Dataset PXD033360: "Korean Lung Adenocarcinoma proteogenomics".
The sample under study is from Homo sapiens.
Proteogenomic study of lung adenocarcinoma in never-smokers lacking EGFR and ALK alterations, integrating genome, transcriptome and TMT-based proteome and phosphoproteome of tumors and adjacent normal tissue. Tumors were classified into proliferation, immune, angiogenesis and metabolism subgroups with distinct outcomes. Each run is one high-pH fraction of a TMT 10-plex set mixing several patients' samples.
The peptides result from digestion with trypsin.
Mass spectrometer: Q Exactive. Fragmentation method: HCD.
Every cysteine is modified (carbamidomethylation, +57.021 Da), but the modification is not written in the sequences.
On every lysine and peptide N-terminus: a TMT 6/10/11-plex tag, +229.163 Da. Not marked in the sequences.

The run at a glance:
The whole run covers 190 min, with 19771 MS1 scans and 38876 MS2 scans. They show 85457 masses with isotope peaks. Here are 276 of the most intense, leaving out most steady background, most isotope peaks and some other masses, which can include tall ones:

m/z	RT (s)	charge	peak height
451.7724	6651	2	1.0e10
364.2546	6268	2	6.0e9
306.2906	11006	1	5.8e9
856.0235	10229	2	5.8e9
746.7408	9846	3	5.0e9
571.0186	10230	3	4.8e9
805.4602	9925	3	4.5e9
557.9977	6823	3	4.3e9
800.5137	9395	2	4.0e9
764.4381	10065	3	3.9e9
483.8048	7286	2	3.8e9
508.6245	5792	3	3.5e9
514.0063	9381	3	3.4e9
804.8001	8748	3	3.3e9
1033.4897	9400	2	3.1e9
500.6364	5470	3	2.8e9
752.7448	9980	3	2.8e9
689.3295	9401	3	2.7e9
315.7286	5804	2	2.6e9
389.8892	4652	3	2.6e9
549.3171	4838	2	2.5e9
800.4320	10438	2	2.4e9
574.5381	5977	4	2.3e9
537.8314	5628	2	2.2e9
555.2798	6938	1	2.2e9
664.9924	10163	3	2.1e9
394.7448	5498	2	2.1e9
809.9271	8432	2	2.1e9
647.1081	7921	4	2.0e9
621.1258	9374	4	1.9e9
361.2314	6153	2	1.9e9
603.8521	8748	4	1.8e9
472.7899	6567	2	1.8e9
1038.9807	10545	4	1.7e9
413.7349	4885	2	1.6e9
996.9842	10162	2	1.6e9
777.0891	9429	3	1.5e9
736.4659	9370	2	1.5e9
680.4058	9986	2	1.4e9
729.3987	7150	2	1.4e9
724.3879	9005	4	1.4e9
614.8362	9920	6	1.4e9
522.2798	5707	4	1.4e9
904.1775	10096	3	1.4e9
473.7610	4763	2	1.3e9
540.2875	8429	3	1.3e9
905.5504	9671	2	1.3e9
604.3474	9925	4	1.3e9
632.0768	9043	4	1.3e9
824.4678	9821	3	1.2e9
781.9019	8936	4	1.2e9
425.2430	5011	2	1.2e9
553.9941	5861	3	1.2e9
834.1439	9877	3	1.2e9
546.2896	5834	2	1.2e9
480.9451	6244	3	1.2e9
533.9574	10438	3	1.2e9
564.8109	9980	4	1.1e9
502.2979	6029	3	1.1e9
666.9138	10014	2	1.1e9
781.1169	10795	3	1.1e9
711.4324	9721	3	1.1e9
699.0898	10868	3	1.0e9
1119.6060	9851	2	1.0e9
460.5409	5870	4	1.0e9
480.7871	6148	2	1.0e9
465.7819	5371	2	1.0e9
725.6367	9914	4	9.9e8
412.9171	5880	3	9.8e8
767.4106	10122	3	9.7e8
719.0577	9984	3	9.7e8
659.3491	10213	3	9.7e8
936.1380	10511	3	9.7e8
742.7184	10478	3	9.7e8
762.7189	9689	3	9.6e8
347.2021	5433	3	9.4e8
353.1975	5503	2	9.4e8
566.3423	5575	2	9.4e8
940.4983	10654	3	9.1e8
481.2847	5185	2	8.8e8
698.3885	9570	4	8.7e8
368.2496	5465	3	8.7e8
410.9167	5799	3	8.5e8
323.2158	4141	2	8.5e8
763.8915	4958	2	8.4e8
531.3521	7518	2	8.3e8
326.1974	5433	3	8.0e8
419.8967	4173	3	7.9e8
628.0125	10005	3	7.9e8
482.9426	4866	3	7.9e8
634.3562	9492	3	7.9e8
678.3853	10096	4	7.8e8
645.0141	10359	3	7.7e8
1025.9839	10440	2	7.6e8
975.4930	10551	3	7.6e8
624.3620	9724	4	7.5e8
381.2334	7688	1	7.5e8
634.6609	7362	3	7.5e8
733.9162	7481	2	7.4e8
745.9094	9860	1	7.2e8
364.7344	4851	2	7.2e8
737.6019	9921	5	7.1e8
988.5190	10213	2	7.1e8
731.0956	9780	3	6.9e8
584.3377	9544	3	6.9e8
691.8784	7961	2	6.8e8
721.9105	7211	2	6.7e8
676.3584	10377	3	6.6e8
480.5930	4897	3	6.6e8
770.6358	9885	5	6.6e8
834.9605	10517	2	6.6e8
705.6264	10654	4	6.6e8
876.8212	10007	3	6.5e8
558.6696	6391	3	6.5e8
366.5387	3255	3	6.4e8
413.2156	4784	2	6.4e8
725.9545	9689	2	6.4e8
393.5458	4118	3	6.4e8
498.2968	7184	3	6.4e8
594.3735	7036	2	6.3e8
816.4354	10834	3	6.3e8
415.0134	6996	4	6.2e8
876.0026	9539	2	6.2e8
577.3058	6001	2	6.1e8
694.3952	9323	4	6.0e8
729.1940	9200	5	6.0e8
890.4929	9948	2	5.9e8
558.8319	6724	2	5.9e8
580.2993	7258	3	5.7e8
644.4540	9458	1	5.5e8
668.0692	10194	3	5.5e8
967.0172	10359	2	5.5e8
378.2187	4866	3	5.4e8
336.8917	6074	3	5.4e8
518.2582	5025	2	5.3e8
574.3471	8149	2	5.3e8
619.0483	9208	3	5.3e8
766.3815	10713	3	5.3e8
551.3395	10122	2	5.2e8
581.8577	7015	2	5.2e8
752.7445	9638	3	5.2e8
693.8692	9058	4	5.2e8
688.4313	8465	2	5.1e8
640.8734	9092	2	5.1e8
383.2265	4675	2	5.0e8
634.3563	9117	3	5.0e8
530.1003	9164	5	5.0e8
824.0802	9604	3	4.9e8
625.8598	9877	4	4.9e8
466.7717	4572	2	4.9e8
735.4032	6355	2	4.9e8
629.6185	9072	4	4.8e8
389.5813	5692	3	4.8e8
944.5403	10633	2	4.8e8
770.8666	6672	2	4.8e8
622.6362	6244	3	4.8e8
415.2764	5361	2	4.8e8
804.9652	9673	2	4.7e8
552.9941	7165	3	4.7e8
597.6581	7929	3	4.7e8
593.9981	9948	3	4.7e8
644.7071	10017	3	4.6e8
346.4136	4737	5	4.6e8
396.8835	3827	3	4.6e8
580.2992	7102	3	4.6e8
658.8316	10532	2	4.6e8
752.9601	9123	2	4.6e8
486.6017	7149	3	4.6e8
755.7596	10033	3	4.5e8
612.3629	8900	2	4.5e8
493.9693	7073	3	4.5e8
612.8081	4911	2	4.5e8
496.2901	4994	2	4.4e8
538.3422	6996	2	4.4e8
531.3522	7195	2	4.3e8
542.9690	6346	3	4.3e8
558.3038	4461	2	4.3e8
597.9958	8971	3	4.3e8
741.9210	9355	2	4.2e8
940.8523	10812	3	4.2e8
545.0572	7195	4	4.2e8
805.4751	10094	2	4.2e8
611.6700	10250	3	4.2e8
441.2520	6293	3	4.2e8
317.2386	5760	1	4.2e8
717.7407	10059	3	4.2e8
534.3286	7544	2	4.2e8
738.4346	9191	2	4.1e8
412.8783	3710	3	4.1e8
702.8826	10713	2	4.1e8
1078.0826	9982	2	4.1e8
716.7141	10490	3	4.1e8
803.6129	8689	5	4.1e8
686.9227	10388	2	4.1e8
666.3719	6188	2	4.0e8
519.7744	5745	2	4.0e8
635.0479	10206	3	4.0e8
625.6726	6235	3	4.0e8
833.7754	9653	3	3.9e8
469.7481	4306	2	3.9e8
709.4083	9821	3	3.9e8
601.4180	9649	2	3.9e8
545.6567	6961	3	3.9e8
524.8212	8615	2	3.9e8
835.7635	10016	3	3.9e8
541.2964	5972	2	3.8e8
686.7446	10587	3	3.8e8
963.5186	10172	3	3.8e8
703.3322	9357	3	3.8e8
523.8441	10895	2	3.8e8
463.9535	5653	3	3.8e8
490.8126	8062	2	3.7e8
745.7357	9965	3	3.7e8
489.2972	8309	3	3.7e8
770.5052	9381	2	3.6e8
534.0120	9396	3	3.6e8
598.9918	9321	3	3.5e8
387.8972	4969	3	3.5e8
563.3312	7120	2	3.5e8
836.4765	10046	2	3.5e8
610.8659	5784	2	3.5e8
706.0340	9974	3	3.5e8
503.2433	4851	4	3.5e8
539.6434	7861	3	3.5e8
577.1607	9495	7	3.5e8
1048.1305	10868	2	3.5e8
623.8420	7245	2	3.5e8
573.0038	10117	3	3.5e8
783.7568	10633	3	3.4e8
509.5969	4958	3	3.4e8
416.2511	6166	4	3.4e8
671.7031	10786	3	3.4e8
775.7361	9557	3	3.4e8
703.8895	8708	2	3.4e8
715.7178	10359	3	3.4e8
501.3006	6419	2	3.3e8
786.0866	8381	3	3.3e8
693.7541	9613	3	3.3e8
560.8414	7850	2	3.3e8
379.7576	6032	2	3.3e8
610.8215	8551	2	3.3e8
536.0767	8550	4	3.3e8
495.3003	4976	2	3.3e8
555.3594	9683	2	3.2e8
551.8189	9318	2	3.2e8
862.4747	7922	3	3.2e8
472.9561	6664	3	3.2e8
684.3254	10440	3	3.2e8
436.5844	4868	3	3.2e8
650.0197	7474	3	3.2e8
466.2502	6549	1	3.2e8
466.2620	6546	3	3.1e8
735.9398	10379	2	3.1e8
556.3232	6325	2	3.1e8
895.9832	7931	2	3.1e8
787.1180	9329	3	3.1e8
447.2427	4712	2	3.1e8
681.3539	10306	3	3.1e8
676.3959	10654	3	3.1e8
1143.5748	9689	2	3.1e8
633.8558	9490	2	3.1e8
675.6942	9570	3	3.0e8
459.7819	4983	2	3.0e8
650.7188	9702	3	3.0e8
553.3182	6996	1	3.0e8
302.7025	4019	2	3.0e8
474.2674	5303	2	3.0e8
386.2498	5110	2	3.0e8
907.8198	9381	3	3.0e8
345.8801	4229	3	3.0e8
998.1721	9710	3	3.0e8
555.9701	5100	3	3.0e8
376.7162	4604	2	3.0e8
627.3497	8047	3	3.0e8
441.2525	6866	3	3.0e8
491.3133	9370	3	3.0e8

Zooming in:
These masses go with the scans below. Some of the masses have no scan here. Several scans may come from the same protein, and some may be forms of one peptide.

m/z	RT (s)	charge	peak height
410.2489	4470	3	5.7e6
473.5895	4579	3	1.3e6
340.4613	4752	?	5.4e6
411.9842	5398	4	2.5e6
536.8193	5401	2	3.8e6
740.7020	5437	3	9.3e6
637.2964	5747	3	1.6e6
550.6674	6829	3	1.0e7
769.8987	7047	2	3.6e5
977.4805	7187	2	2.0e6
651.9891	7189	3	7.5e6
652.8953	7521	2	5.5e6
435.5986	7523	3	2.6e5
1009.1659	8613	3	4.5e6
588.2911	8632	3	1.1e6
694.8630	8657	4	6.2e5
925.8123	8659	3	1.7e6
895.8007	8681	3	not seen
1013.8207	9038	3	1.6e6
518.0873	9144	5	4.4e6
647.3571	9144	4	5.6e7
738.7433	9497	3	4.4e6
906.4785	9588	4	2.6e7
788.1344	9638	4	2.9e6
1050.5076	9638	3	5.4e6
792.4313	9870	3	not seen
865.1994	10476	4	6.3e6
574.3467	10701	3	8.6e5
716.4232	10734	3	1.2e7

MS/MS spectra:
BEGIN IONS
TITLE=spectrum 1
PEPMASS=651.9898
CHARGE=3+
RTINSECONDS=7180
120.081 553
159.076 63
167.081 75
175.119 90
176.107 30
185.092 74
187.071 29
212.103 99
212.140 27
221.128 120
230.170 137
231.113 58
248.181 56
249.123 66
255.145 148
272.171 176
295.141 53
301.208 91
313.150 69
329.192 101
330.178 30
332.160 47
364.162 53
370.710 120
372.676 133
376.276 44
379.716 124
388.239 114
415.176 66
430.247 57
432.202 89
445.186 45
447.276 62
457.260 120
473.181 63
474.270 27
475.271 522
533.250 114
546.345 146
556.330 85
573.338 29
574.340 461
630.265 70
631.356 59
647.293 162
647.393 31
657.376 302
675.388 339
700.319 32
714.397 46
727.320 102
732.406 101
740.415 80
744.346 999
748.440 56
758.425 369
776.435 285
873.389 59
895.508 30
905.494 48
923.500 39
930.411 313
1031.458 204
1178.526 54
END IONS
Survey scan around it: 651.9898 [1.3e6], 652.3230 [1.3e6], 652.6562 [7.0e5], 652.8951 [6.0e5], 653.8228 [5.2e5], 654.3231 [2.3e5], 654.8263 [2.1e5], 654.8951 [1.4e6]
Annotated peaks: y1+ (175.119), y2+ (272.171), y3+ (432.202), y4+ (533.250), y5+ (647.293), y6+ (744.346), y6++ (372.676), y7+ (873.389), y8+ (930.411), y9+ (1031.458), y10+ (1178.526), b1+ (301.208), b2+ (388.239), b3+ (475.271), b4+ (574.340), b5+ (675.388), b6+ (776.435), b7+ (923.500), y2-NH3+ (255.145), y3-NH3+ (415.176), y5-NH3+ (630.265), y6-NH3+ (727.320), y6-NH3++ (364.162), b3-H2O+ (457.260), b4-H2O+ (556.330), b5-H2O+ (657.376), b6-H2O+ (758.425), b7-H2O+ (905.494), a3+ (447.276), a4+ (546.345), a5+ (647.393), a6+ (748.440), a7+ (895.508), int. TG (159.076), int. GE (187.071), int. PN (212.103), int. TF-CO (221.128), int. TF-H2O (231.113), int. TF (249.123), int. PNT-H2O (295.141), int. PNT (313.150), int. PNTC (473.181), imm F (120.081), cleaved tag (230.170)
Best candidate: ASSVTTFTGEPNTCPR
Posterior probability: 99%

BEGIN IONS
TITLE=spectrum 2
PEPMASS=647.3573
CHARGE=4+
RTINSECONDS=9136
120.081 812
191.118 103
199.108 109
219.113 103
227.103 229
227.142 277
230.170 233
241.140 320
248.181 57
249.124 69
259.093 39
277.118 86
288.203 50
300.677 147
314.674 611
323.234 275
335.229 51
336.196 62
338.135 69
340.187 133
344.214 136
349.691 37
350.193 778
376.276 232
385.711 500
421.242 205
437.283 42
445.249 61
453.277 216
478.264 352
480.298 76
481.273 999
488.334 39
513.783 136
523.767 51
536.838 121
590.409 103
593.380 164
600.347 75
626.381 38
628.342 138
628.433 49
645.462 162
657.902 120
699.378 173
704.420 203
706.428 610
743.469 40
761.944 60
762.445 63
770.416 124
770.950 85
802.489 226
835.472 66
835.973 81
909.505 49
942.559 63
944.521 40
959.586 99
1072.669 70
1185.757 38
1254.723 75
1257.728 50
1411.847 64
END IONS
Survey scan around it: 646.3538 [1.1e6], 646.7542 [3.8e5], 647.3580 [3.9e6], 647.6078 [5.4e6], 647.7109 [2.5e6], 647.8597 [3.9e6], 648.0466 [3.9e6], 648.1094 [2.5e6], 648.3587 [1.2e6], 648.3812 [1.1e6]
Annotated peaks: y1+ (376.276), y3+ (645.462), y3++ (323.234), y6+ (959.586), y6++ (480.298), y7+ (1072.669), y7++ (536.838), y8+ (1185.757), y8++ (593.380), y9++ (657.902), y10+ (1411.847), y10++ (706.428), y11++ (770.950), y12++ (835.472), y14++ (944.521), b2+ (344.214), b3+ (481.273), b3++ (241.140), b4+ (628.342), b4++ (314.674), b5+ (699.378), b5++ (350.193), b6+ (770.416), b6++ (385.711), b8++ (523.767), y3-NH3+ (628.433), y4-NH3+ (743.469), y6-NH3+ (942.559), y11-H2O++ (761.944), a3+ (453.277), a4+ (600.347), int. FA-CO (191.118), int. EP-CO (199.108), int. FA (219.113), int. EP (227.103), int. FE-CO (249.124), int. EE (259.093), int. FE (277.118), int. PEL (340.187), imm F (120.081), cleaved tag (230.170), y11-H2O++ M+1 (762.445), y12++ M+1 (835.973)
Best candidate: GGHFAAFEEPELLAQDIRK
Posterior probability: 99%

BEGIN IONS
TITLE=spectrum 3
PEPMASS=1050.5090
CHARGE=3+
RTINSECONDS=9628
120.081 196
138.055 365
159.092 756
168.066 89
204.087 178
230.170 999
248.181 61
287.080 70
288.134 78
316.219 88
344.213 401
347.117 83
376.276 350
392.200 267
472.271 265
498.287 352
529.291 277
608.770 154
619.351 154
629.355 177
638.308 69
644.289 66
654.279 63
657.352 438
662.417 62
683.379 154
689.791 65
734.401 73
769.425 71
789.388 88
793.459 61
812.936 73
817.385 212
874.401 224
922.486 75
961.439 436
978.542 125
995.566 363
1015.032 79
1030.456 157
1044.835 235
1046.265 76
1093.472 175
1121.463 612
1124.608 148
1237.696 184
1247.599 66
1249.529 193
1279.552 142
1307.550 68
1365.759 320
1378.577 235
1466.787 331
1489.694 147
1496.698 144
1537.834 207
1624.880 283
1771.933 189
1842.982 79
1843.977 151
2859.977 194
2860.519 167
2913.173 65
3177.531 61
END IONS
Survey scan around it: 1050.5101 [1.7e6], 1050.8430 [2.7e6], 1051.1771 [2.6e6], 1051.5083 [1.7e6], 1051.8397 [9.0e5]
Annotated peaks: y1+ (376.276), y6+ (995.566), y6++ (498.287), y7+ (1124.608), y8+ (1237.696), y8++ (619.351), y10+ (1365.759), y10++ (683.379), y11+ (1466.787), y12+ (1537.834), y12++ (769.425), y13+ (1624.880), y13++ (812.936), y14+ (1771.933), y15+ (1842.982), y16++ (1015.032), b1+ (344.213), b2+ (472.271), b3+ (529.291), b4+ (657.352), b5+ (817.385), b6+ (874.401), b7+ (961.439), b8+ (1121.463), b9+ (1307.550), b10+ (1378.577), y3-NH3+ (662.417), y4-NH3+ (793.459), y6-NH3+ (978.542), a1+ (316.219), a4+ (629.355), a5+ (789.388), a8+ (1093.472), a9+ (1279.552), precursor-NH3+++ (1044.835), int. CW (347.117), imm F (120.081), imm W (159.092), cleaved tag (230.170), y15+ M+1 (1843.977)
Best candidate: NQGQCGSCWAFSATGALEGQMFRK
Posterior probability: 99%

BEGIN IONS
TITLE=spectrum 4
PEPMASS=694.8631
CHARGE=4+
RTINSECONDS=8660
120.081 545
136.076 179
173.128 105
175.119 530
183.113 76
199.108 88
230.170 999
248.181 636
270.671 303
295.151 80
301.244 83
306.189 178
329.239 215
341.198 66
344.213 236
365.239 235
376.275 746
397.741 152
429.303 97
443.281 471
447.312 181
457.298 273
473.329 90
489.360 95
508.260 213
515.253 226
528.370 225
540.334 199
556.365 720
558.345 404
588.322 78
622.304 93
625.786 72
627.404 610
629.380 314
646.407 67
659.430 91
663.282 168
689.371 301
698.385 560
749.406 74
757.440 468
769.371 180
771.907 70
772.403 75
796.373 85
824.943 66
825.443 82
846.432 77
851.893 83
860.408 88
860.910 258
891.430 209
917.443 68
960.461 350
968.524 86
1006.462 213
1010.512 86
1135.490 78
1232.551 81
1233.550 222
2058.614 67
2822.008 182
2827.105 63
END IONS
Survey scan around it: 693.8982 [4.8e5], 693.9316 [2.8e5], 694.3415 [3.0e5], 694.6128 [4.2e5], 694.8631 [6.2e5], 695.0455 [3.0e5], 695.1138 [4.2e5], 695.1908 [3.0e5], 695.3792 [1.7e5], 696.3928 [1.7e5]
Annotated peaks: y1+ (175.119), y4+ (588.322), y9++ (625.786), y12++ (796.373), y13++ (860.408), y15++ (960.461), b1+ (344.213), b2+ (457.298), b3+ (558.345), b4+ (629.380), b5+ (757.440), y9-H2O+ (1232.551), y9-NH3+ (1233.550), y13-NH3++ (851.893), b3-H2O+ (540.334), a2+ (429.303), imm F (120.081), cleaved tag (230.170), y13++ M+1 (860.910)
Best candidate: NITAQVSIQNNLFEEQERQER picked at isotope +1
Posterior probability: 99%

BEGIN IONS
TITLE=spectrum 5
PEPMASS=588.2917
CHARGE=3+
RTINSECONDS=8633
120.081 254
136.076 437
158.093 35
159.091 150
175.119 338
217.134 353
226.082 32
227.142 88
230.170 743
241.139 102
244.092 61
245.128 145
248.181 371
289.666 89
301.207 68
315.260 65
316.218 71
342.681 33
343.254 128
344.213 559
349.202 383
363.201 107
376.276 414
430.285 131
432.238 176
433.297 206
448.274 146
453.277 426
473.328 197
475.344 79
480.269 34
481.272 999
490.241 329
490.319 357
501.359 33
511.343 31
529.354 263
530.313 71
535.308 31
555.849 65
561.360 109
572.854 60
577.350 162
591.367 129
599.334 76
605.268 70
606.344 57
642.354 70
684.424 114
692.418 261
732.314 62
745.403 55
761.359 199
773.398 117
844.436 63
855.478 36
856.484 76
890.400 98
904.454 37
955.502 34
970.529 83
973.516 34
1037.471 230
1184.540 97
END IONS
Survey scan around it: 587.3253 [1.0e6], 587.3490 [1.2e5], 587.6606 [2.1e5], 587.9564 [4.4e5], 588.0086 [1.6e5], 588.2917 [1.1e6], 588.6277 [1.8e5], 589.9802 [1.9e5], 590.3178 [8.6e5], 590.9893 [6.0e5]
Annotated peaks: y1+ (175.119), y3+ (490.241), y4+ (605.268), y6+ (761.359), y7+ (890.400), y8+ (1037.471), y9+ (1184.540), b1+ (344.213), b2+ (481.272), b2++ (241.139), b3++ (289.666), b4++ (363.201), y1-NH3+ (158.093), a1+ (316.218), a2+ (453.277), imm F (120.081), imm W (159.091), cleaved tag (230.170)
Best candidate: NHPFFEGVDWER picked at isotope +1
Posterior probability: 99%

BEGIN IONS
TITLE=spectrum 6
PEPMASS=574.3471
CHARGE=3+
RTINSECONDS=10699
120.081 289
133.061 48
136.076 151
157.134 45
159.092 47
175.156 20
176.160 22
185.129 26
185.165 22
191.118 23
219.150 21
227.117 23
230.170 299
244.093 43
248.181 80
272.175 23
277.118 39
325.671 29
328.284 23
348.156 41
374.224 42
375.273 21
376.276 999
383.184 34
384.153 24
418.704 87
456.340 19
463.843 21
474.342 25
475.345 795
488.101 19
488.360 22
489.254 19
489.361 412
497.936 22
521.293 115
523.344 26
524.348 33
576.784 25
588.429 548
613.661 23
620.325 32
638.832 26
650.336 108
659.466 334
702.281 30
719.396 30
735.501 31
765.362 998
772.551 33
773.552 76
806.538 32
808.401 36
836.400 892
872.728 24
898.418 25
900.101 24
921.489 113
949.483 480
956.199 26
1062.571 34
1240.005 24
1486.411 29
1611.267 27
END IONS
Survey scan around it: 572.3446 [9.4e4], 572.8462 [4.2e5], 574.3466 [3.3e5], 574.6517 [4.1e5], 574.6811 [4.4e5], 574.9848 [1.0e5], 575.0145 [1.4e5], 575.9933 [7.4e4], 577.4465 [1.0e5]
Annotated peaks: y1+ (376.276), y2+ (475.345), y3+ (588.429), y4+ (659.466), y5+ (772.551), b2+ (374.224), b3+ (521.293), b4+ (650.336), b5+ (765.362), b6+ (836.400), b7+ (949.483), b8+ (1062.571), a6+ (808.401), a7+ (921.489), int. AL-CO (157.134), int. AL (185.129), int. FE (277.118), imm F (120.081), cleaved tag (230.170)
Best candidate: GSFEDALLAIVK
Posterior probability: 99%

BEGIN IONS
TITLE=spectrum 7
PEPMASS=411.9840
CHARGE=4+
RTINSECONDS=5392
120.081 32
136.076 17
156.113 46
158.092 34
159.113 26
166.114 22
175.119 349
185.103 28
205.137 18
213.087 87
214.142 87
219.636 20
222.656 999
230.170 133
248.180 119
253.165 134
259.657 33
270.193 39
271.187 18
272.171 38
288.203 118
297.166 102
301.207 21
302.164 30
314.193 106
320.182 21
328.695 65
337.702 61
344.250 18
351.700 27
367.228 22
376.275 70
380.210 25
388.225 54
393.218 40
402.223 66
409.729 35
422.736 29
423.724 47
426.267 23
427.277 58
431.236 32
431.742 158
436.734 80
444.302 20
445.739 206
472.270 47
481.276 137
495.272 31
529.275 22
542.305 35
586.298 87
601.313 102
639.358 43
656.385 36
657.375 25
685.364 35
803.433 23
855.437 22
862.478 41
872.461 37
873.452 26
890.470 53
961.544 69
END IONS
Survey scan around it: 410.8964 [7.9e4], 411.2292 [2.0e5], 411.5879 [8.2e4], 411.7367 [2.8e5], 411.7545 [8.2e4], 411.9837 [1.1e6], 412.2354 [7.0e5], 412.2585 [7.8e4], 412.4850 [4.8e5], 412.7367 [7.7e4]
Annotated peaks: y1+ (175.119), y2++ (166.114), y3+ (444.302), y3++ (222.656), y5+ (656.385), y5++ (328.695), y8++ (472.270), b3++ (302.164), b4++ (351.700), b5+ (803.433), b5++ (402.223), b6+ (890.470), b6++ (445.739), b7++ (495.272), b9++ (601.313), y1-NH3+ (158.092), y2-NH3+ (314.193), y3-NH3+ (427.277), y3-NH3++ (214.142), y4-NH3+ (542.305), y5-NH3+ (639.358), y5-NH3++ (320.182), b2-NH3+ (529.275), b3-NH3+ (586.298), b4-NH3+ (685.364), b5-H2O++ (393.218), b6-H2O+ (872.461), b6-NH3+ (873.452), b6-H2O++ (436.734), a6+ (862.478), int. PD (213.087), int. IR (270.193), cleaved tag (230.170)
Best candidate: RCGVTSVPDIRR
Posterior probability: 99%

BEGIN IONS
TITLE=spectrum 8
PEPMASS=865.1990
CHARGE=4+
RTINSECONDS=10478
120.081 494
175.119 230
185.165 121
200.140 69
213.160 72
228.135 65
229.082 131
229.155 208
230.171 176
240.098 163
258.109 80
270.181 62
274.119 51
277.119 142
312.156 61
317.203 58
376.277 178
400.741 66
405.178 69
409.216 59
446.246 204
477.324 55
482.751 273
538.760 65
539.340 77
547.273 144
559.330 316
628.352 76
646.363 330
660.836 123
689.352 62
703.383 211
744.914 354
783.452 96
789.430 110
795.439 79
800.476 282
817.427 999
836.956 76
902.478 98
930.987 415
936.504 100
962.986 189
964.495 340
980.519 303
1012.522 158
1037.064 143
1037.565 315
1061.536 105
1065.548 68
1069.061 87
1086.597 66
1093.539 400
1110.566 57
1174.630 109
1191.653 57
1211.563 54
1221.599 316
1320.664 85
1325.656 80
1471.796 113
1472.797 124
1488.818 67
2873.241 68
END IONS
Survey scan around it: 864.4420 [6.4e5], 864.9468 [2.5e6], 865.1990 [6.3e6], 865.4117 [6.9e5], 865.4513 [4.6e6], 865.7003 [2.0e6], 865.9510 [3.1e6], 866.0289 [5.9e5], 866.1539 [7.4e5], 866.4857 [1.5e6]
Annotated peaks: y1+ (175.119), y6+ (800.476), y6++ (400.741), y9+ (1191.653), y12+ (1488.818), y12++ (744.914), y13++ (795.439), y16++ (962.986), y17++ (1012.522), y18++ (1069.061), b1+ (317.203), b2+ (446.246), b3+ (559.330), b4+ (646.363), b5+ (703.383), b6+ (817.427), b7+ (964.495), b8+ (1093.539), b9+ (1221.599), b10+ (1320.664), y6-NH3+ (783.452), y8-NH3+ (1061.536), y9-NH3+ (1174.630), y12-NH3+ (1471.796), y16-CH4SO++ (930.987), y17-CH4SO++ (980.519), y18-CH4SO++ (1037.064), b4-H2O+ (628.352), a6+ (789.430), a7+ (936.504), a8+ (1065.548), int. VI-CO (185.165), int. QV-CO (200.140), int. VI (213.160), int. QV (228.135), int. EQ-H2O (240.098), int. EQ (258.109), int. IVG (270.181), int. FE (277.119), int. FEQ (405.178), int. PTVLYD (689.352), imm F (120.081), cleaved tag (230.171), y18-CH4SO++ M+1 (1037.565), y12-NH3+ M+1 (1472.797)
Best candidate: SELSGNFEQVIVGM(ox)MTPTVLYDVQELRR picked at isotope +1
Posterior probability: 50%
Other candidates: SELSGNFEQVIVGMM(ox)TPTVLYDVQELRR picked at isotope +1 (50%)

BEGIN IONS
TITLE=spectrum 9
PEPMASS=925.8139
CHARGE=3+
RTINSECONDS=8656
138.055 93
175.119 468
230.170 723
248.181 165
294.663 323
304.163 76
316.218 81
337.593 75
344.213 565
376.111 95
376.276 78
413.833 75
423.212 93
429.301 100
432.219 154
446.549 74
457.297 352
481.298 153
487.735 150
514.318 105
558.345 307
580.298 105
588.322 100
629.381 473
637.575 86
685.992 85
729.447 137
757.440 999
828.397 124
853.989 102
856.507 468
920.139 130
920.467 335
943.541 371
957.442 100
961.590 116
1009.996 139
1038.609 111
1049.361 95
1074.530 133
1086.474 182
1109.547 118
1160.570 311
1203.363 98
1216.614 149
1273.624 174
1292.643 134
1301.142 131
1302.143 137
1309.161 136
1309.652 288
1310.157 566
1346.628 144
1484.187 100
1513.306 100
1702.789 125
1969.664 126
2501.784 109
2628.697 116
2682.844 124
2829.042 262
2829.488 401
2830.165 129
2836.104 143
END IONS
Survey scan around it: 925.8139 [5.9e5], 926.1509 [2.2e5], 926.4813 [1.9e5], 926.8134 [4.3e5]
Annotated peaks: y1+ (175.119), y2+ (304.163), y3+ (432.219), y4+ (588.322), y4++ (294.663), y6++ (423.212), y7++ (487.735), y16++ (1009.996), y18++ (1109.547), y20++ (1216.614), b1+ (344.213), b2+ (457.297), b3+ (558.345), b4+ (629.381), b5+ (757.440), b6+ (856.507), b7+ (943.541), y6-NH3+ (828.397), y7-NH3+ (957.442), y8-NH3+ (1086.474), y10-NH3+ (1346.628), y13-NH3+ (1702.789), b8-H2O+ (1038.609), b20-NH3++ (1292.643), a1+ (316.218), a2+ (429.301), a5+ (729.447), precursor-NH3+++ (920.139), cleaved tag (230.170), precursor-NH3+++ M+1 (920.467)
Best candidate: NITAQVSIQNNLFEEQERQER
Posterior probability: 99%

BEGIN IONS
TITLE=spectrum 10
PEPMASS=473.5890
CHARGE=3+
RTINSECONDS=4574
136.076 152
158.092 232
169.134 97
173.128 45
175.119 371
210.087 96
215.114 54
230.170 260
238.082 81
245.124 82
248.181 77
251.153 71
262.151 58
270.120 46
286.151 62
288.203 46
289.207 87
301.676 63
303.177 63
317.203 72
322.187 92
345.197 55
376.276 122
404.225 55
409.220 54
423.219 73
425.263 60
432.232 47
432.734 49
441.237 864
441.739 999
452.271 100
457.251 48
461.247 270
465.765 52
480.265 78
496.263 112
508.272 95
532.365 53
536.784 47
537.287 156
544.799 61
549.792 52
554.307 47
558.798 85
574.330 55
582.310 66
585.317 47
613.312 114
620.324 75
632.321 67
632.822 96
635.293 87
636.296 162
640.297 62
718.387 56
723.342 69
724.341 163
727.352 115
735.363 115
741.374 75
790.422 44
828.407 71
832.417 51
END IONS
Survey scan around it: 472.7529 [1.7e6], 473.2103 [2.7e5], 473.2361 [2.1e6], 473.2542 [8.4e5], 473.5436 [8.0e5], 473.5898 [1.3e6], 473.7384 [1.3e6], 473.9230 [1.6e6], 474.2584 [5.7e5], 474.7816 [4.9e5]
Annotated peaks: y1+ (175.119), y3+ (303.177), y4+ (404.225), y5+ (461.247), y6+ (574.330), y8+ (718.387), b1+ (345.197), b2++ (251.153), b6++ (423.219), b8++ (508.272), b9++ (558.798), y1-NH3+ (158.092), y2-NH3+ (215.114), y3-NH3+ (286.151), b3-NH3+ (613.312), b5-NH3+ (741.374), b6-NH3+ (828.407), b9-H2O++ (549.792), a1+ (317.203), cleaved tag (230.170)
Best candidate: DREAGSLGTAGR
Posterior probability: 99%

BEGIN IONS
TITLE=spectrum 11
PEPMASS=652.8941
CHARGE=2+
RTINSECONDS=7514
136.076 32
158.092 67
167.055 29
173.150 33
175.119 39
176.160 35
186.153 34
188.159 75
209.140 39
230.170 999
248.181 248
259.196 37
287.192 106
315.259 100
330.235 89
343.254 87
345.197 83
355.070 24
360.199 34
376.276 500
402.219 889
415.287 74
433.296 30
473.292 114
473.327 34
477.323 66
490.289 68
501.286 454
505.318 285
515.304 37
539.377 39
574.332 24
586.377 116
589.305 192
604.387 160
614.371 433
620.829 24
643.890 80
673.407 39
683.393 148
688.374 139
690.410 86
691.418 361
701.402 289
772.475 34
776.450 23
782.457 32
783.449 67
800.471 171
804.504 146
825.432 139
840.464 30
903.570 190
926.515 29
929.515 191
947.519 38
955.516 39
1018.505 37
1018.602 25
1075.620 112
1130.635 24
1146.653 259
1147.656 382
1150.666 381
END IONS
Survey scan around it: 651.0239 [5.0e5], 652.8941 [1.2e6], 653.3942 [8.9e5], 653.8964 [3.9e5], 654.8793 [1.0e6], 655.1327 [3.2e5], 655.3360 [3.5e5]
Annotated peaks: y1+ (376.276), y2+ (505.318), y3+ (604.387), y4+ (691.418), y5+ (804.504), y6+ (903.570), y7+ (1018.602), b1+ (287.192), b2+ (402.219), b3+ (501.286), b4+ (614.371), b5+ (701.402), b6+ (800.471), b7+ (929.515), y3-H2O+ (586.377), y4-H2O+ (673.407), b5-H2O+ (683.393), b6-H2O+ (782.457), a1+ (259.196), a3+ (473.292), a6+ (772.475), precursor-H2O++ (643.890), cleaved tag (230.170)
Best candidate: GDVISVEK
Posterior probability: 99%

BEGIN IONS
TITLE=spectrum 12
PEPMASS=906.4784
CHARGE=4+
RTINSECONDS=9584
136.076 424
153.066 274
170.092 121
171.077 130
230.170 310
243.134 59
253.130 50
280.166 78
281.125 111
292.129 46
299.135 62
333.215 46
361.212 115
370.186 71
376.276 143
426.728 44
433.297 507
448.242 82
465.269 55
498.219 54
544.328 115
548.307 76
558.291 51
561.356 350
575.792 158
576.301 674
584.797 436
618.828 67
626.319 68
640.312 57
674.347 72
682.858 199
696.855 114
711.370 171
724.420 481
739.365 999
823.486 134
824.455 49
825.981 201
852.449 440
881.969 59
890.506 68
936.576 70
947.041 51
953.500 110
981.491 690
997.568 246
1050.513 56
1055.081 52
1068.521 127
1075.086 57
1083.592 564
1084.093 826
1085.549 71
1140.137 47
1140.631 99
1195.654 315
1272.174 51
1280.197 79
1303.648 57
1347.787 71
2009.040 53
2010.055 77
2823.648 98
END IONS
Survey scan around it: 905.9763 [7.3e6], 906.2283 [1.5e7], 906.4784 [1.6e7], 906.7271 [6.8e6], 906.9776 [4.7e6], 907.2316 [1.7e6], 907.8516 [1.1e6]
Annotated peaks: y1+ (376.276), y2+ (433.297), y3+ (561.356), y4+ (724.420), y5+ (823.486), y6+ (936.576), y11+ (1347.787), y13++ (825.981), y14++ (890.506), y15++ (947.041), y16++ (997.568), y17++ (1055.081), y18++ (1083.592), y19++ (1140.137), b1+ (361.212), b2+ (448.242), b3+ (576.301), b4+ (739.365), b5+ (852.449), b6+ (981.491), b7+ (1068.521), y3-NH3+ (544.328), y18-NH3++ (1075.086), y20-NH3++ (1195.654), b3-H2O+ (558.291), b7-H2O+ (1050.513), a1+ (333.215), a3+ (548.307), a4+ (711.370), a5+ (824.455), a6+ (953.500), int. LE (243.134), int. QY (292.129), int. GPSG (299.135), imm Y (136.076), cleaved tag (230.170), y18++ M+1 (1084.093), y19++ M+1 (1140.631)
Best candidate: MSQYLESM(ox)QIGDTIEFRGPSGLLVYQGK picked at isotope +1
Posterior probability: 90%

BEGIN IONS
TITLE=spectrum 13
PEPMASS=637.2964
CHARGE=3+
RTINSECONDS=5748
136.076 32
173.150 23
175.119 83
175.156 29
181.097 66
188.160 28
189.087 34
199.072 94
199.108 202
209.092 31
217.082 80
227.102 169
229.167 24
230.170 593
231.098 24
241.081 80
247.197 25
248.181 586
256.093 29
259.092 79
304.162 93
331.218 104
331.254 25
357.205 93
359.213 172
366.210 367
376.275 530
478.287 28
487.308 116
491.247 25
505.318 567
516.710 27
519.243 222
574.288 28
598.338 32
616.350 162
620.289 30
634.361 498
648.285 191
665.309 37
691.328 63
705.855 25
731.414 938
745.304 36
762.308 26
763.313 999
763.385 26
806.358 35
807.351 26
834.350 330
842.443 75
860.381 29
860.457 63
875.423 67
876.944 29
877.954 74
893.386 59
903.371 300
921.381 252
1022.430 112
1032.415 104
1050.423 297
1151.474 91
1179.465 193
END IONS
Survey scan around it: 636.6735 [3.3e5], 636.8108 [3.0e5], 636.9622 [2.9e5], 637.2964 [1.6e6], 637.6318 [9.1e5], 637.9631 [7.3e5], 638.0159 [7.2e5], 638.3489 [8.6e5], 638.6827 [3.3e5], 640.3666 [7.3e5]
Annotated peaks: y1+ (376.275), y2+ (505.318), y3+ (634.361), y4+ (731.414), y4++ (366.210), y5+ (860.457), y8++ (574.288), b1+ (359.213), b2+ (519.243), b3+ (648.285), b4+ (763.313), b5+ (834.350), b6+ (921.381), b7+ (1050.423), b8+ (1179.465), y2-H2O+ (487.308), y3-H2O+ (616.350), y4-H2O++ (357.205), y5-H2O+ (842.443), b4-H2O+ (745.304), b6-H2O+ (903.371), b7-H2O+ (1032.415), a1+ (331.218), a2+ (491.247), a3+ (620.289), a5+ (806.358), a6+ (893.386), a7+ (1022.430), a8+ (1151.474), int. SE-CO (189.087), int. SE-H2O (199.072), int. EP-CO (199.108), int. EP-H2O (209.092), int. SE (217.082), int. EP (227.102), int. EE-CO (231.098), int. EE-H2O (241.081), int. EE (259.092), cleaved tag (230.170)
Best candidate: ECEDASEEPEEK
Posterior probability: 99%

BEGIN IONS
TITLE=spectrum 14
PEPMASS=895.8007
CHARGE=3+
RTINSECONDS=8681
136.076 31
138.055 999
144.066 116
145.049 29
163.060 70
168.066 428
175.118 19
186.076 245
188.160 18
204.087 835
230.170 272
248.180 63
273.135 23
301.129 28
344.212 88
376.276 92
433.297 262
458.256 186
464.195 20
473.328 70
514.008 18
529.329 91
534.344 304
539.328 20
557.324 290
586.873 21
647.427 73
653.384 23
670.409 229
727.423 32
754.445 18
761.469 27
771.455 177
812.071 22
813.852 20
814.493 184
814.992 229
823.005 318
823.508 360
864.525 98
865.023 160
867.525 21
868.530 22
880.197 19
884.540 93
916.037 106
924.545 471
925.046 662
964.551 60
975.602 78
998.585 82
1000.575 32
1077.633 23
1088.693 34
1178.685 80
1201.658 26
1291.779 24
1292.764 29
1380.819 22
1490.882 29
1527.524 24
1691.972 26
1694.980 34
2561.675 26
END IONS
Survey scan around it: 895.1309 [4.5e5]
Annotated peaks: y1+ (376.276), y2+ (433.297), y3+ (534.344), y4+ (647.427), y5+ (761.469), y7+ (975.602), y8+ (1088.693), b1+ (344.212), b2+ (458.256), b3+ (557.324), b4+ (670.409), b5+ (771.455), b6+ (884.540), b7+ (998.585), b4-NH3+ (653.384), a3+ (529.329), oxonium HexNAc fragment (138.055), oxonium HexNAc fragment (144.066), oxonium HexNAc-2H2O (168.066), oxonium HexNAc-H2O (186.076), oxonium HexNAc (204.087), Y0++ (823.005), Y1++ (924.545), cleaved tag (230.170), Y0++ M+1 (823.508), Y1++ M+1 (925.046)
Best candidate: NNVITLNITGK plus an N-glycan near 1038 Da; its composition is open, taking the precursor as the M+2 isotope peak
Posterior probability: 90%

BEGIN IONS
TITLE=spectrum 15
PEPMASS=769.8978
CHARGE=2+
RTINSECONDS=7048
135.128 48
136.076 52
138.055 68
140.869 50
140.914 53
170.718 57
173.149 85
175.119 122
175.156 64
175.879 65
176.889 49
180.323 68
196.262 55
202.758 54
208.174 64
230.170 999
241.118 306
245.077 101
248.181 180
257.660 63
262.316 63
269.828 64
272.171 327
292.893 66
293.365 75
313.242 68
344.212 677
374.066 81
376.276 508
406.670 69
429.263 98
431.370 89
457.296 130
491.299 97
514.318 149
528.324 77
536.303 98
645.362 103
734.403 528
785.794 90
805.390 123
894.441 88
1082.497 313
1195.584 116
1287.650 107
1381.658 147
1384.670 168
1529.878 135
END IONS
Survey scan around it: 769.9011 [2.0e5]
Annotated peaks: y1+ (376.276), y2+ (536.303), y4+ (734.403), y5+ (894.441), y7+ (1082.497), y8+ (1195.584), b1+ (344.212), b2+ (457.296), b3+ (514.318), b4+ (645.362), b5+ (805.390), cleaved tag (230.170)
Best candidate: NIGMCPTCK
Posterior probability: 99%

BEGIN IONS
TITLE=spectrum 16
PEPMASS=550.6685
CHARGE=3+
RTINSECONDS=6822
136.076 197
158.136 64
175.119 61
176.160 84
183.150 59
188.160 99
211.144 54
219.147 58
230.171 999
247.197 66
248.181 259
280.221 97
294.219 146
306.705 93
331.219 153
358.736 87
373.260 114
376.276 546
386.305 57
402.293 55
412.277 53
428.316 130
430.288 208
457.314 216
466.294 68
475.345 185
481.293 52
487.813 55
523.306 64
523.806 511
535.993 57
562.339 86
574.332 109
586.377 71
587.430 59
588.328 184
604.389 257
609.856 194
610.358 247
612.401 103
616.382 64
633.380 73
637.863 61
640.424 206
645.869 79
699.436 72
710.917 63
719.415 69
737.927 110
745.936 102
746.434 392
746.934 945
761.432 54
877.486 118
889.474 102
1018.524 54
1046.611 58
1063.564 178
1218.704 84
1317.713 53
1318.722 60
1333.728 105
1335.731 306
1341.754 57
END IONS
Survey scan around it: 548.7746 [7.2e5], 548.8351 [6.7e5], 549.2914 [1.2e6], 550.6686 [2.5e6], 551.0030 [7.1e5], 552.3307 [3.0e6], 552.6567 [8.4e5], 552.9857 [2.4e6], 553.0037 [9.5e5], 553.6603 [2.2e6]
Annotated peaks: y1+ (376.276), y2+ (475.345), y3+ (604.389), y4+ (719.415), y6+ (877.486), y7+ (1063.564), b1+ (587.430), b1++ (294.219), b4++ (466.294), b5+ (1046.611), b5++ (523.806), b6++ (588.328), b7++ (637.863), y3-H2O+ (586.377), cleaved tag (230.171)
Best candidate: KWGTDEVK
Posterior probability: 99%

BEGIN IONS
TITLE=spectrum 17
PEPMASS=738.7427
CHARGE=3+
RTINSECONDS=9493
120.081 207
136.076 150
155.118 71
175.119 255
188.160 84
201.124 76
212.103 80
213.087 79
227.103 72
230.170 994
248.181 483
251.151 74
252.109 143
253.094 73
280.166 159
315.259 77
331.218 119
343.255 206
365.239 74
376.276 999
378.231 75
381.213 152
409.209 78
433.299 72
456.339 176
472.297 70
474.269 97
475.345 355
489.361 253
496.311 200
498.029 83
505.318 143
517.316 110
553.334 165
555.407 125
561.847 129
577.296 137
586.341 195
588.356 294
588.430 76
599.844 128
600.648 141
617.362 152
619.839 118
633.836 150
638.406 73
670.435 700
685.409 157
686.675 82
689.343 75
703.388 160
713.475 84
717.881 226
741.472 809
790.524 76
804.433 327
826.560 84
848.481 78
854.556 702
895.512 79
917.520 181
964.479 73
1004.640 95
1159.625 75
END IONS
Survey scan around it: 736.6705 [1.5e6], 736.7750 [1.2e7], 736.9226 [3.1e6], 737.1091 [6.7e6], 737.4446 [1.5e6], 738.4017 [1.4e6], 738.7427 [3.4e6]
Annotated peaks: y1+ (376.276), y2+ (505.318), b1+ (343.255), b2+ (456.339), b3+ (555.407), b4+ (670.435), b5+ (741.472), b6+ (854.556), b7++ (496.311), b8++ (553.334), b9++ (617.362), y3-CH4SO+ (588.356), y4-CH4SO+ (703.388), y5-CH4SO+ (804.433), y6-CH4SO+ (917.520), y6-NH3+ (964.479), a1+ (315.259), a5+ (713.475), a6+ (826.560), cleaved tag (230.170)
Best candidate: LLVDAIHNQLTDM(ox)EK
Posterior probability: 99%

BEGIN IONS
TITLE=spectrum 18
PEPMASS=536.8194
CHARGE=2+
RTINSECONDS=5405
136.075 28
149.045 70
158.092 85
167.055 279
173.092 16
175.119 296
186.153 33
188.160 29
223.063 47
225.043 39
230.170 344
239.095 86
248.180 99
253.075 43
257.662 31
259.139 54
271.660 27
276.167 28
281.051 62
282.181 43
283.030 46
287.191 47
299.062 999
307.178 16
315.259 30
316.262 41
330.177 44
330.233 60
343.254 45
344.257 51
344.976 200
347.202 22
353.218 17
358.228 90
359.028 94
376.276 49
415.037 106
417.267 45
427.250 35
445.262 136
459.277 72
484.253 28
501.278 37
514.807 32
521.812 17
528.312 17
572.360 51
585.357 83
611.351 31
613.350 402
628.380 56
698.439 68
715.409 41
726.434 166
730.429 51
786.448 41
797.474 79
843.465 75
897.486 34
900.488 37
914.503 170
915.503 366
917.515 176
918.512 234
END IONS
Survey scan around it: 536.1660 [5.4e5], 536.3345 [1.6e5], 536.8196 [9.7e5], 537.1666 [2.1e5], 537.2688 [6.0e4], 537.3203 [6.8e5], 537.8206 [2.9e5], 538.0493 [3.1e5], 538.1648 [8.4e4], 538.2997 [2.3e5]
Annotated peaks: y1+ (175.119), y2+ (276.167), y3+ (347.202), y6+ (628.380), y7+ (715.409), y8+ (786.448), b1+ (287.191), b2+ (358.228), b3+ (445.262), b5+ (613.350), b6+ (726.434), b7+ (797.474), y1-NH3+ (158.092), y2-NH3+ (259.139), y3-NH3+ (330.177), y6-NH3+ (611.351), b3-H2O+ (427.250), a2+ (330.233), a3+ (417.267), a5+ (585.357), a6+ (698.439), precursor-NH3++ (528.312), int. PAL (282.181), int. PALA (353.218), cleaved tag (230.170)
Best candidate: GASPALATR
Posterior probability: 99%

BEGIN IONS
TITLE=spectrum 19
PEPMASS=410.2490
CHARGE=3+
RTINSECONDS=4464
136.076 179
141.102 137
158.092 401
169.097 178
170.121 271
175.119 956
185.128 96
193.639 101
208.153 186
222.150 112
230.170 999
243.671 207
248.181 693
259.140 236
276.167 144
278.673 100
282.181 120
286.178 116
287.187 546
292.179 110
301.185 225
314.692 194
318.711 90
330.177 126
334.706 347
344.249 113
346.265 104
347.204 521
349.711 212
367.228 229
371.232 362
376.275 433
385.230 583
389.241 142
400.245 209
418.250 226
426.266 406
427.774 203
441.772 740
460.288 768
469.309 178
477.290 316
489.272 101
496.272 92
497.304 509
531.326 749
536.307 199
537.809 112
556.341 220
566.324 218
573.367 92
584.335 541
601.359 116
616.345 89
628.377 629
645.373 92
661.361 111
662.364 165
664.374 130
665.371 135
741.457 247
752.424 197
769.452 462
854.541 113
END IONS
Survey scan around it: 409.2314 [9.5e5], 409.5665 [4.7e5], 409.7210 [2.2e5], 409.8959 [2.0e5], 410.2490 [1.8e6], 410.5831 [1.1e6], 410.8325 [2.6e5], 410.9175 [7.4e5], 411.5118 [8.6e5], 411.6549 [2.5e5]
Relative to scan 18, the neutral mass is about 156.10 Da heavier. Recurring here: scan 18's y1+, y2+, y3+ and y6+. Shifted by that mass: scan 18's b3+ to 601.359 (b4+ here), b5+ to 769.452 (b6+ here).
Annotated peaks: y1+ (175.119), y2+ (276.167), y3+ (347.204), y4+ (460.288), y5+ (531.326), y6+ (628.377), y6++ (314.692), b1++ (193.639), b2++ (222.150), b4+ (601.359), b4++ (301.185), b5++ (349.711), b6+ (769.452), b6++ (385.230), b7++ (441.772), b8++ (477.290), y1-NH3+ (158.092), y2-NH3+ (259.140), y3-NH3+ (330.177), b2-NH3+ (426.266), b3-NH3+ (497.304), b4-NH3+ (584.335), b4-H2O++ (292.179), b6-NH3+ (752.424), a4+ (573.367), a6+ (741.457), int. PA-CO (141.102), int. PA (169.097), int. AL (185.128), int. PAL (282.181), int. LAT (286.178), cleaved tag (230.170)
Best candidate: RGASPALATR
Posterior probability: 99%

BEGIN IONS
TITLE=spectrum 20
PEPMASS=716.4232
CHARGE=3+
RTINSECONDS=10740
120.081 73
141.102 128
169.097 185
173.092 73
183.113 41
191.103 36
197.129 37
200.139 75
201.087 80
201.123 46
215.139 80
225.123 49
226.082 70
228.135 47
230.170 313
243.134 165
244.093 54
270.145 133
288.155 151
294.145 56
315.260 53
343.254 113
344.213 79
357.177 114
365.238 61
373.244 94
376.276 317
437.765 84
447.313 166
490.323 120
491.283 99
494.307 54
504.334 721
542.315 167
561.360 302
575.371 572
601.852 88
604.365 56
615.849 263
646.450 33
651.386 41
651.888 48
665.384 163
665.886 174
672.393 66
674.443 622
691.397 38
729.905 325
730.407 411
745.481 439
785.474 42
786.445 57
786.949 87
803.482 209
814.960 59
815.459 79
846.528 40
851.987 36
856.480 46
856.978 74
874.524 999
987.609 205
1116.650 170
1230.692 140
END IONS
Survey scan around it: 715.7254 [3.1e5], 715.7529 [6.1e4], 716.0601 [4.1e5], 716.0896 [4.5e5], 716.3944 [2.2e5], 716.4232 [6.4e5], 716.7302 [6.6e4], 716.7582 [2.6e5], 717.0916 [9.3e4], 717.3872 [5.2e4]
Annotated peaks: y1+ (376.276), y2+ (447.313), y3+ (504.334), y4+ (575.371), y6+ (803.482), b1+ (343.254), b2+ (490.323), b3+ (561.360), b4+ (674.443), b5+ (745.481), b6+ (874.524), b7+ (987.609), b8+ (1116.650), b9+ (1230.692), y6-H2O+ (785.474), a1+ (315.260), a4+ (646.450), a6+ (846.528), int. AE-CO (173.092), int. NI-CO (200.139), int. AE (201.087), int. EL-CO (215.139), int. EL-H2O (225.123), int. EN-H2O (226.082), int. NI (228.135), int. EL (243.134), int. EN (244.093), int. LEN (357.177), imm F (120.081), cleaved tag (230.170)
Best candidate: LFALAELENIEVAGAK picked at isotope +1
Posterior probability: 99%

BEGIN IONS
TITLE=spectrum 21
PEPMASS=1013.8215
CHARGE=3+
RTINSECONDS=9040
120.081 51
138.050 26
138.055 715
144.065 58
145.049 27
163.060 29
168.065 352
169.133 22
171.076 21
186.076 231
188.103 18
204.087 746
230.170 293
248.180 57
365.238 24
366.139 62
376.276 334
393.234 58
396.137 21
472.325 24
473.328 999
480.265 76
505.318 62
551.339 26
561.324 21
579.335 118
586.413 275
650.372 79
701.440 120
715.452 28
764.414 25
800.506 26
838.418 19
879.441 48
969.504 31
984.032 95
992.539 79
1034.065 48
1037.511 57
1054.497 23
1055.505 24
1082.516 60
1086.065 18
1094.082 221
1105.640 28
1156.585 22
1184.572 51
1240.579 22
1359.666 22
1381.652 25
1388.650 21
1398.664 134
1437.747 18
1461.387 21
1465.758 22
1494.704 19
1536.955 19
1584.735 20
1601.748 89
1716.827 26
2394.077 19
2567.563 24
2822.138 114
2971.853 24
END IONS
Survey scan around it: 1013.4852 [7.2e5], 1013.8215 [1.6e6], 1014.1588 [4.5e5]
Annotated peaks: y1+ (376.276), y2+ (473.328), y3+ (586.413), y4+ (701.440), y5+ (800.506), y8+ (1105.640), b1+ (393.234), b2+ (480.265), b3+ (579.335), b4+ (650.372), b5+ (764.414), b6+ (879.441), b8+ (1037.511), b9+ (1184.572), b11+ (1398.664), b3-H2O+ (561.324), b11-NH3+ (1381.652), a1+ (365.238), a3+ (551.339), a9+ (1156.585), oxonium HexNAc fragment (138.055), oxonium HexNAc fragment (144.065), oxonium HexNAc-2H2O (168.065), oxonium HexNAc-H2O (186.076), oxonium HexNAc (204.087), oxonium HexHexNAc (366.139), Y0++ (992.539), Y1++ (1094.082), imm F (120.081), cleaved tag (230.170)
Best candidate: YSVAN(HexNAc2Hex4)DTGFVDIPK picked at isotope +1
Posterior probability: 90%

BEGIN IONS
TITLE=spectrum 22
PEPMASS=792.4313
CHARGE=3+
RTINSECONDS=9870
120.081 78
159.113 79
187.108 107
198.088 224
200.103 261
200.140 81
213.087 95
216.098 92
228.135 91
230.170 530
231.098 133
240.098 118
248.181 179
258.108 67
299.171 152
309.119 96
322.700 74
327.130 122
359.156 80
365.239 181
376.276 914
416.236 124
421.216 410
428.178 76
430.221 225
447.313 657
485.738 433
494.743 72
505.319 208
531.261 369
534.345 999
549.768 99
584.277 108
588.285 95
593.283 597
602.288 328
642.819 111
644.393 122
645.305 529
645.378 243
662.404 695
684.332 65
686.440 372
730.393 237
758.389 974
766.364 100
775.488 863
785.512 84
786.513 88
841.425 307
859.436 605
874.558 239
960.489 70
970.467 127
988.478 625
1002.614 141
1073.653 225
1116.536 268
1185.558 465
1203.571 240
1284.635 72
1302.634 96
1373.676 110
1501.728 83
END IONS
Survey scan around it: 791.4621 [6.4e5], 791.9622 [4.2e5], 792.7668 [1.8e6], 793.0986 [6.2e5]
Annotated peaks: y1+ (376.276), y2+ (447.313), y3+ (534.345), y4+ (662.404), y5+ (775.488), y6+ (874.558), y7+ (1002.614), y8+ (1073.653), b2+ (416.236), b3+ (531.261), b4+ (588.285), b5+ (645.305), b6+ (758.389), b7+ (859.436), b8+ (988.478), b9+ (1116.536), b10+ (1203.571), b11+ (1302.634), b12+ (1373.676), b13+ (1501.728), y4-H2O+ (644.393), y4-NH3+ (645.378), y4-H2O++ (322.700), b7-H2O+ (841.425), b8-H2O+ (970.467), b10-H2O+ (1185.558), b11-H2O+ (1284.635), a6+ (730.393), a8+ (960.489), int. SV-CO (159.113), int. SV (187.108), int. QS-H2O (198.088), int. AQ (200.103), int. QV-CO (200.140), int. TE-H2O (213.087), int. QS (216.098), int. QV (228.135), int. TE (231.098), int. EQ-H2O (240.098), int. EQ (258.108), int. VAQ (299.171), int. TEQ (359.156), cleaved tag (230.170)
Best candidate: ADDGGLTEQSVAQVLQSAK
Posterior probability: 99%

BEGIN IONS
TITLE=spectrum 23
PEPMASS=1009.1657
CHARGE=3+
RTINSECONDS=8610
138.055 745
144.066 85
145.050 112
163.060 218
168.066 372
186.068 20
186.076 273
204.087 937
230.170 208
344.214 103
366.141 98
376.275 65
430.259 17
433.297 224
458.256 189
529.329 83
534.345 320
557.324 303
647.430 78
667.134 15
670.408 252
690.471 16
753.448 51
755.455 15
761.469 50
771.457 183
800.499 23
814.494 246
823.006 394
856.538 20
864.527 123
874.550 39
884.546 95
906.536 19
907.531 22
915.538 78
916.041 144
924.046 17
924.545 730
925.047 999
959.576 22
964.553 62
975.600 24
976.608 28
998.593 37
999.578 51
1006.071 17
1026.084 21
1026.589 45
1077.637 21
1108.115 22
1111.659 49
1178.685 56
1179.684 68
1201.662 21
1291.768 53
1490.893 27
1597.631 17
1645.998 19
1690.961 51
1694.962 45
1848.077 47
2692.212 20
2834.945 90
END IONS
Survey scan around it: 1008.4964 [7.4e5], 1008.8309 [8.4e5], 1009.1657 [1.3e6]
Annotated peaks: y1+ (376.275), y2+ (433.297), y3+ (534.345), y4+ (647.430), y5+ (761.469), y6+ (874.550), y7+ (975.600), b1+ (344.214), b2+ (458.256), b3+ (557.324), b4+ (670.408), b5+ (771.457), b6+ (884.546), b7+ (998.593), b8+ (1111.659), y6-H2O+ (856.538), b5-H2O+ (753.448), a2+ (430.259), a3+ (529.329), oxonium HexNAc fragment (138.055), oxonium HexNAc fragment (144.066), oxonium HexNAc-2H2O (168.066), oxonium HexNAc-H2O (186.076), oxonium HexNAc (204.087), oxonium HexHexNAc (366.141), Y0++ (823.006), Y1++ (924.545), Y2++ (1026.084), Y1+ (1848.077), cleaved tag (230.170), Y1++ M+1 (925.047), y7+ M+1 (976.608), Y2++ M+1 (1026.589)
Best candidate: NNVITLN(HexNAc2Hex6)ITGK picked at isotope +2
Posterior probability: 90%

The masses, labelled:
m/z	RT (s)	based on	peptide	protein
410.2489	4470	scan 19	RGASPALATR	MROH1
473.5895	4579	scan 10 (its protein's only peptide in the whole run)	DREAGSLGTAGR	WNT2 (rests on one peptide)
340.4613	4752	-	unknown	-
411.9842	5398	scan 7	RCGVTSVPDIRR	ILKAP
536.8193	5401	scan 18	GASPALATR	MROH1
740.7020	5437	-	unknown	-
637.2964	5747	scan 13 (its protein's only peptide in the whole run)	ECEDASEEPEEK	SLC43A2 (rests on one peptide)
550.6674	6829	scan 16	KWGTDEVK	ANXA4
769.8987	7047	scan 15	NIGMCPTCK	TRAFD1
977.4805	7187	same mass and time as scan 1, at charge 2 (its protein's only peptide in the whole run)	ASSVTTFTGEPNTCPR	CRIP2 (rests on one peptide)
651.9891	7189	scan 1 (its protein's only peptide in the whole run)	ASSVTTFTGEPNTCPR	CRIP2 (rests on one peptide)
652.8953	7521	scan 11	GDVISVEK	ILKAP
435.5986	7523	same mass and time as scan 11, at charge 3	GDVISVEK	ILKAP
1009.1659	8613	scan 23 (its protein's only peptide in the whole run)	NNVITLN(HexNAc2Hex6)ITGK picked at isotope +2	GLB1 (rests on one peptide)
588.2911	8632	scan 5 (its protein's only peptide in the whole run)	NHPFFEGVDWER picked at isotope +1	CDC42BPG (rests on one peptide)
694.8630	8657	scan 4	NITAQVSIQNNLFEEQERQER picked at isotope +1	TRAFD1
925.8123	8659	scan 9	NITAQVSIQNNLFEEQERQER	TRAFD1
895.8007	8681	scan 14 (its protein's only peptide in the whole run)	NNVITLNITGK plus an N-glycan near 1038 Da; its composition is open, taking the precursor as the M+2 isotope peak	GLB1 (rests on one peptide)
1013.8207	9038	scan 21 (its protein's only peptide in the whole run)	YSVAN(HexNAc2Hex4)DTGFVDIPK picked at isotope +1	CTSL (rests on one peptide)
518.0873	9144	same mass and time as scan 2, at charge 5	GGHFAAFEEPELLAQDIRK	EPHX1
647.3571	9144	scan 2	GGHFAAFEEPELLAQDIRK	EPHX1
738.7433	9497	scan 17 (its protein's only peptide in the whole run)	LLVDAIHNQLTDM(ox)EK	UFSP2 (rests on one peptide)
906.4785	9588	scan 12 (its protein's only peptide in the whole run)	MSQYLESM(ox)QIGDTIEFRGPSGLLVYQGK picked at isotope +1	CYB5R3 (rests on one peptide)
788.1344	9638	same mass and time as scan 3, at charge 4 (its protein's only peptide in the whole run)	NQGQCGSCWAFSATGALEGQMFRK	CTSL (rests on one peptide)
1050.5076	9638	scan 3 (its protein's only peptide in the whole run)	NQGQCGSCWAFSATGALEGQMFRK	CTSL (rests on one peptide)
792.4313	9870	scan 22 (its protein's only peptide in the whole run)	ADDGGLTEQSVAQVLQSAK	COPZ2 (rests on one peptide)
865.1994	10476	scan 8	SELSGNFEQVIVGM(ox)MTPTVLYDVQELRR picked at isotope +1 (site uncertain)	ANXA4
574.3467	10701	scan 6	GSFEDALLAIVK	ANXA4
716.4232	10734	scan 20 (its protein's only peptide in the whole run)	LFALAELENIEVAGAK picked at isotope +1	CDC42BPG (rests on one peptide)

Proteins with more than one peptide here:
- Scans 3 and 21: 2 peptides of Procathepsin L (CTSL, P07711). These scans cover residues 131-154 and 217-230 of its 333 residues.
- Scans 4, 9 and 15: 2 peptides of TRAF-type zinc finger domain-containing protein 1 (TRAFD1, O14545). These scans cover residues 35-43 and 203-223 of its 582 residues.
- Scans 5 and 20: 2 peptides of Serine/threonine-protein kinase MRCK gamma (CDC42BPG, Q6DT37). These scans cover residues 333-344 and 1157-1172 of its 1551 residues.
- Scans 6, 8 and 16: 3 peptides of Annexin A4 (ANXA4, P09525). These scans cover residues 70-97, 185-192 and 230-241 of its 319 residues.
- Scans 7 and 11: 2 peptides of Integrin-linked kinase-associated serine/threonine phosphatase 2C (ILKAP, Q9H0C8). These scans cover residues 178-185 and 300-311 of its 392 residues.
- Scans 18 and 19: 2 peptides of Maestro heat-like repeat-containing protein family member 1 (MROH1, Q8NDA8). These scans cover residues 1249-1258 of its 1641 residues.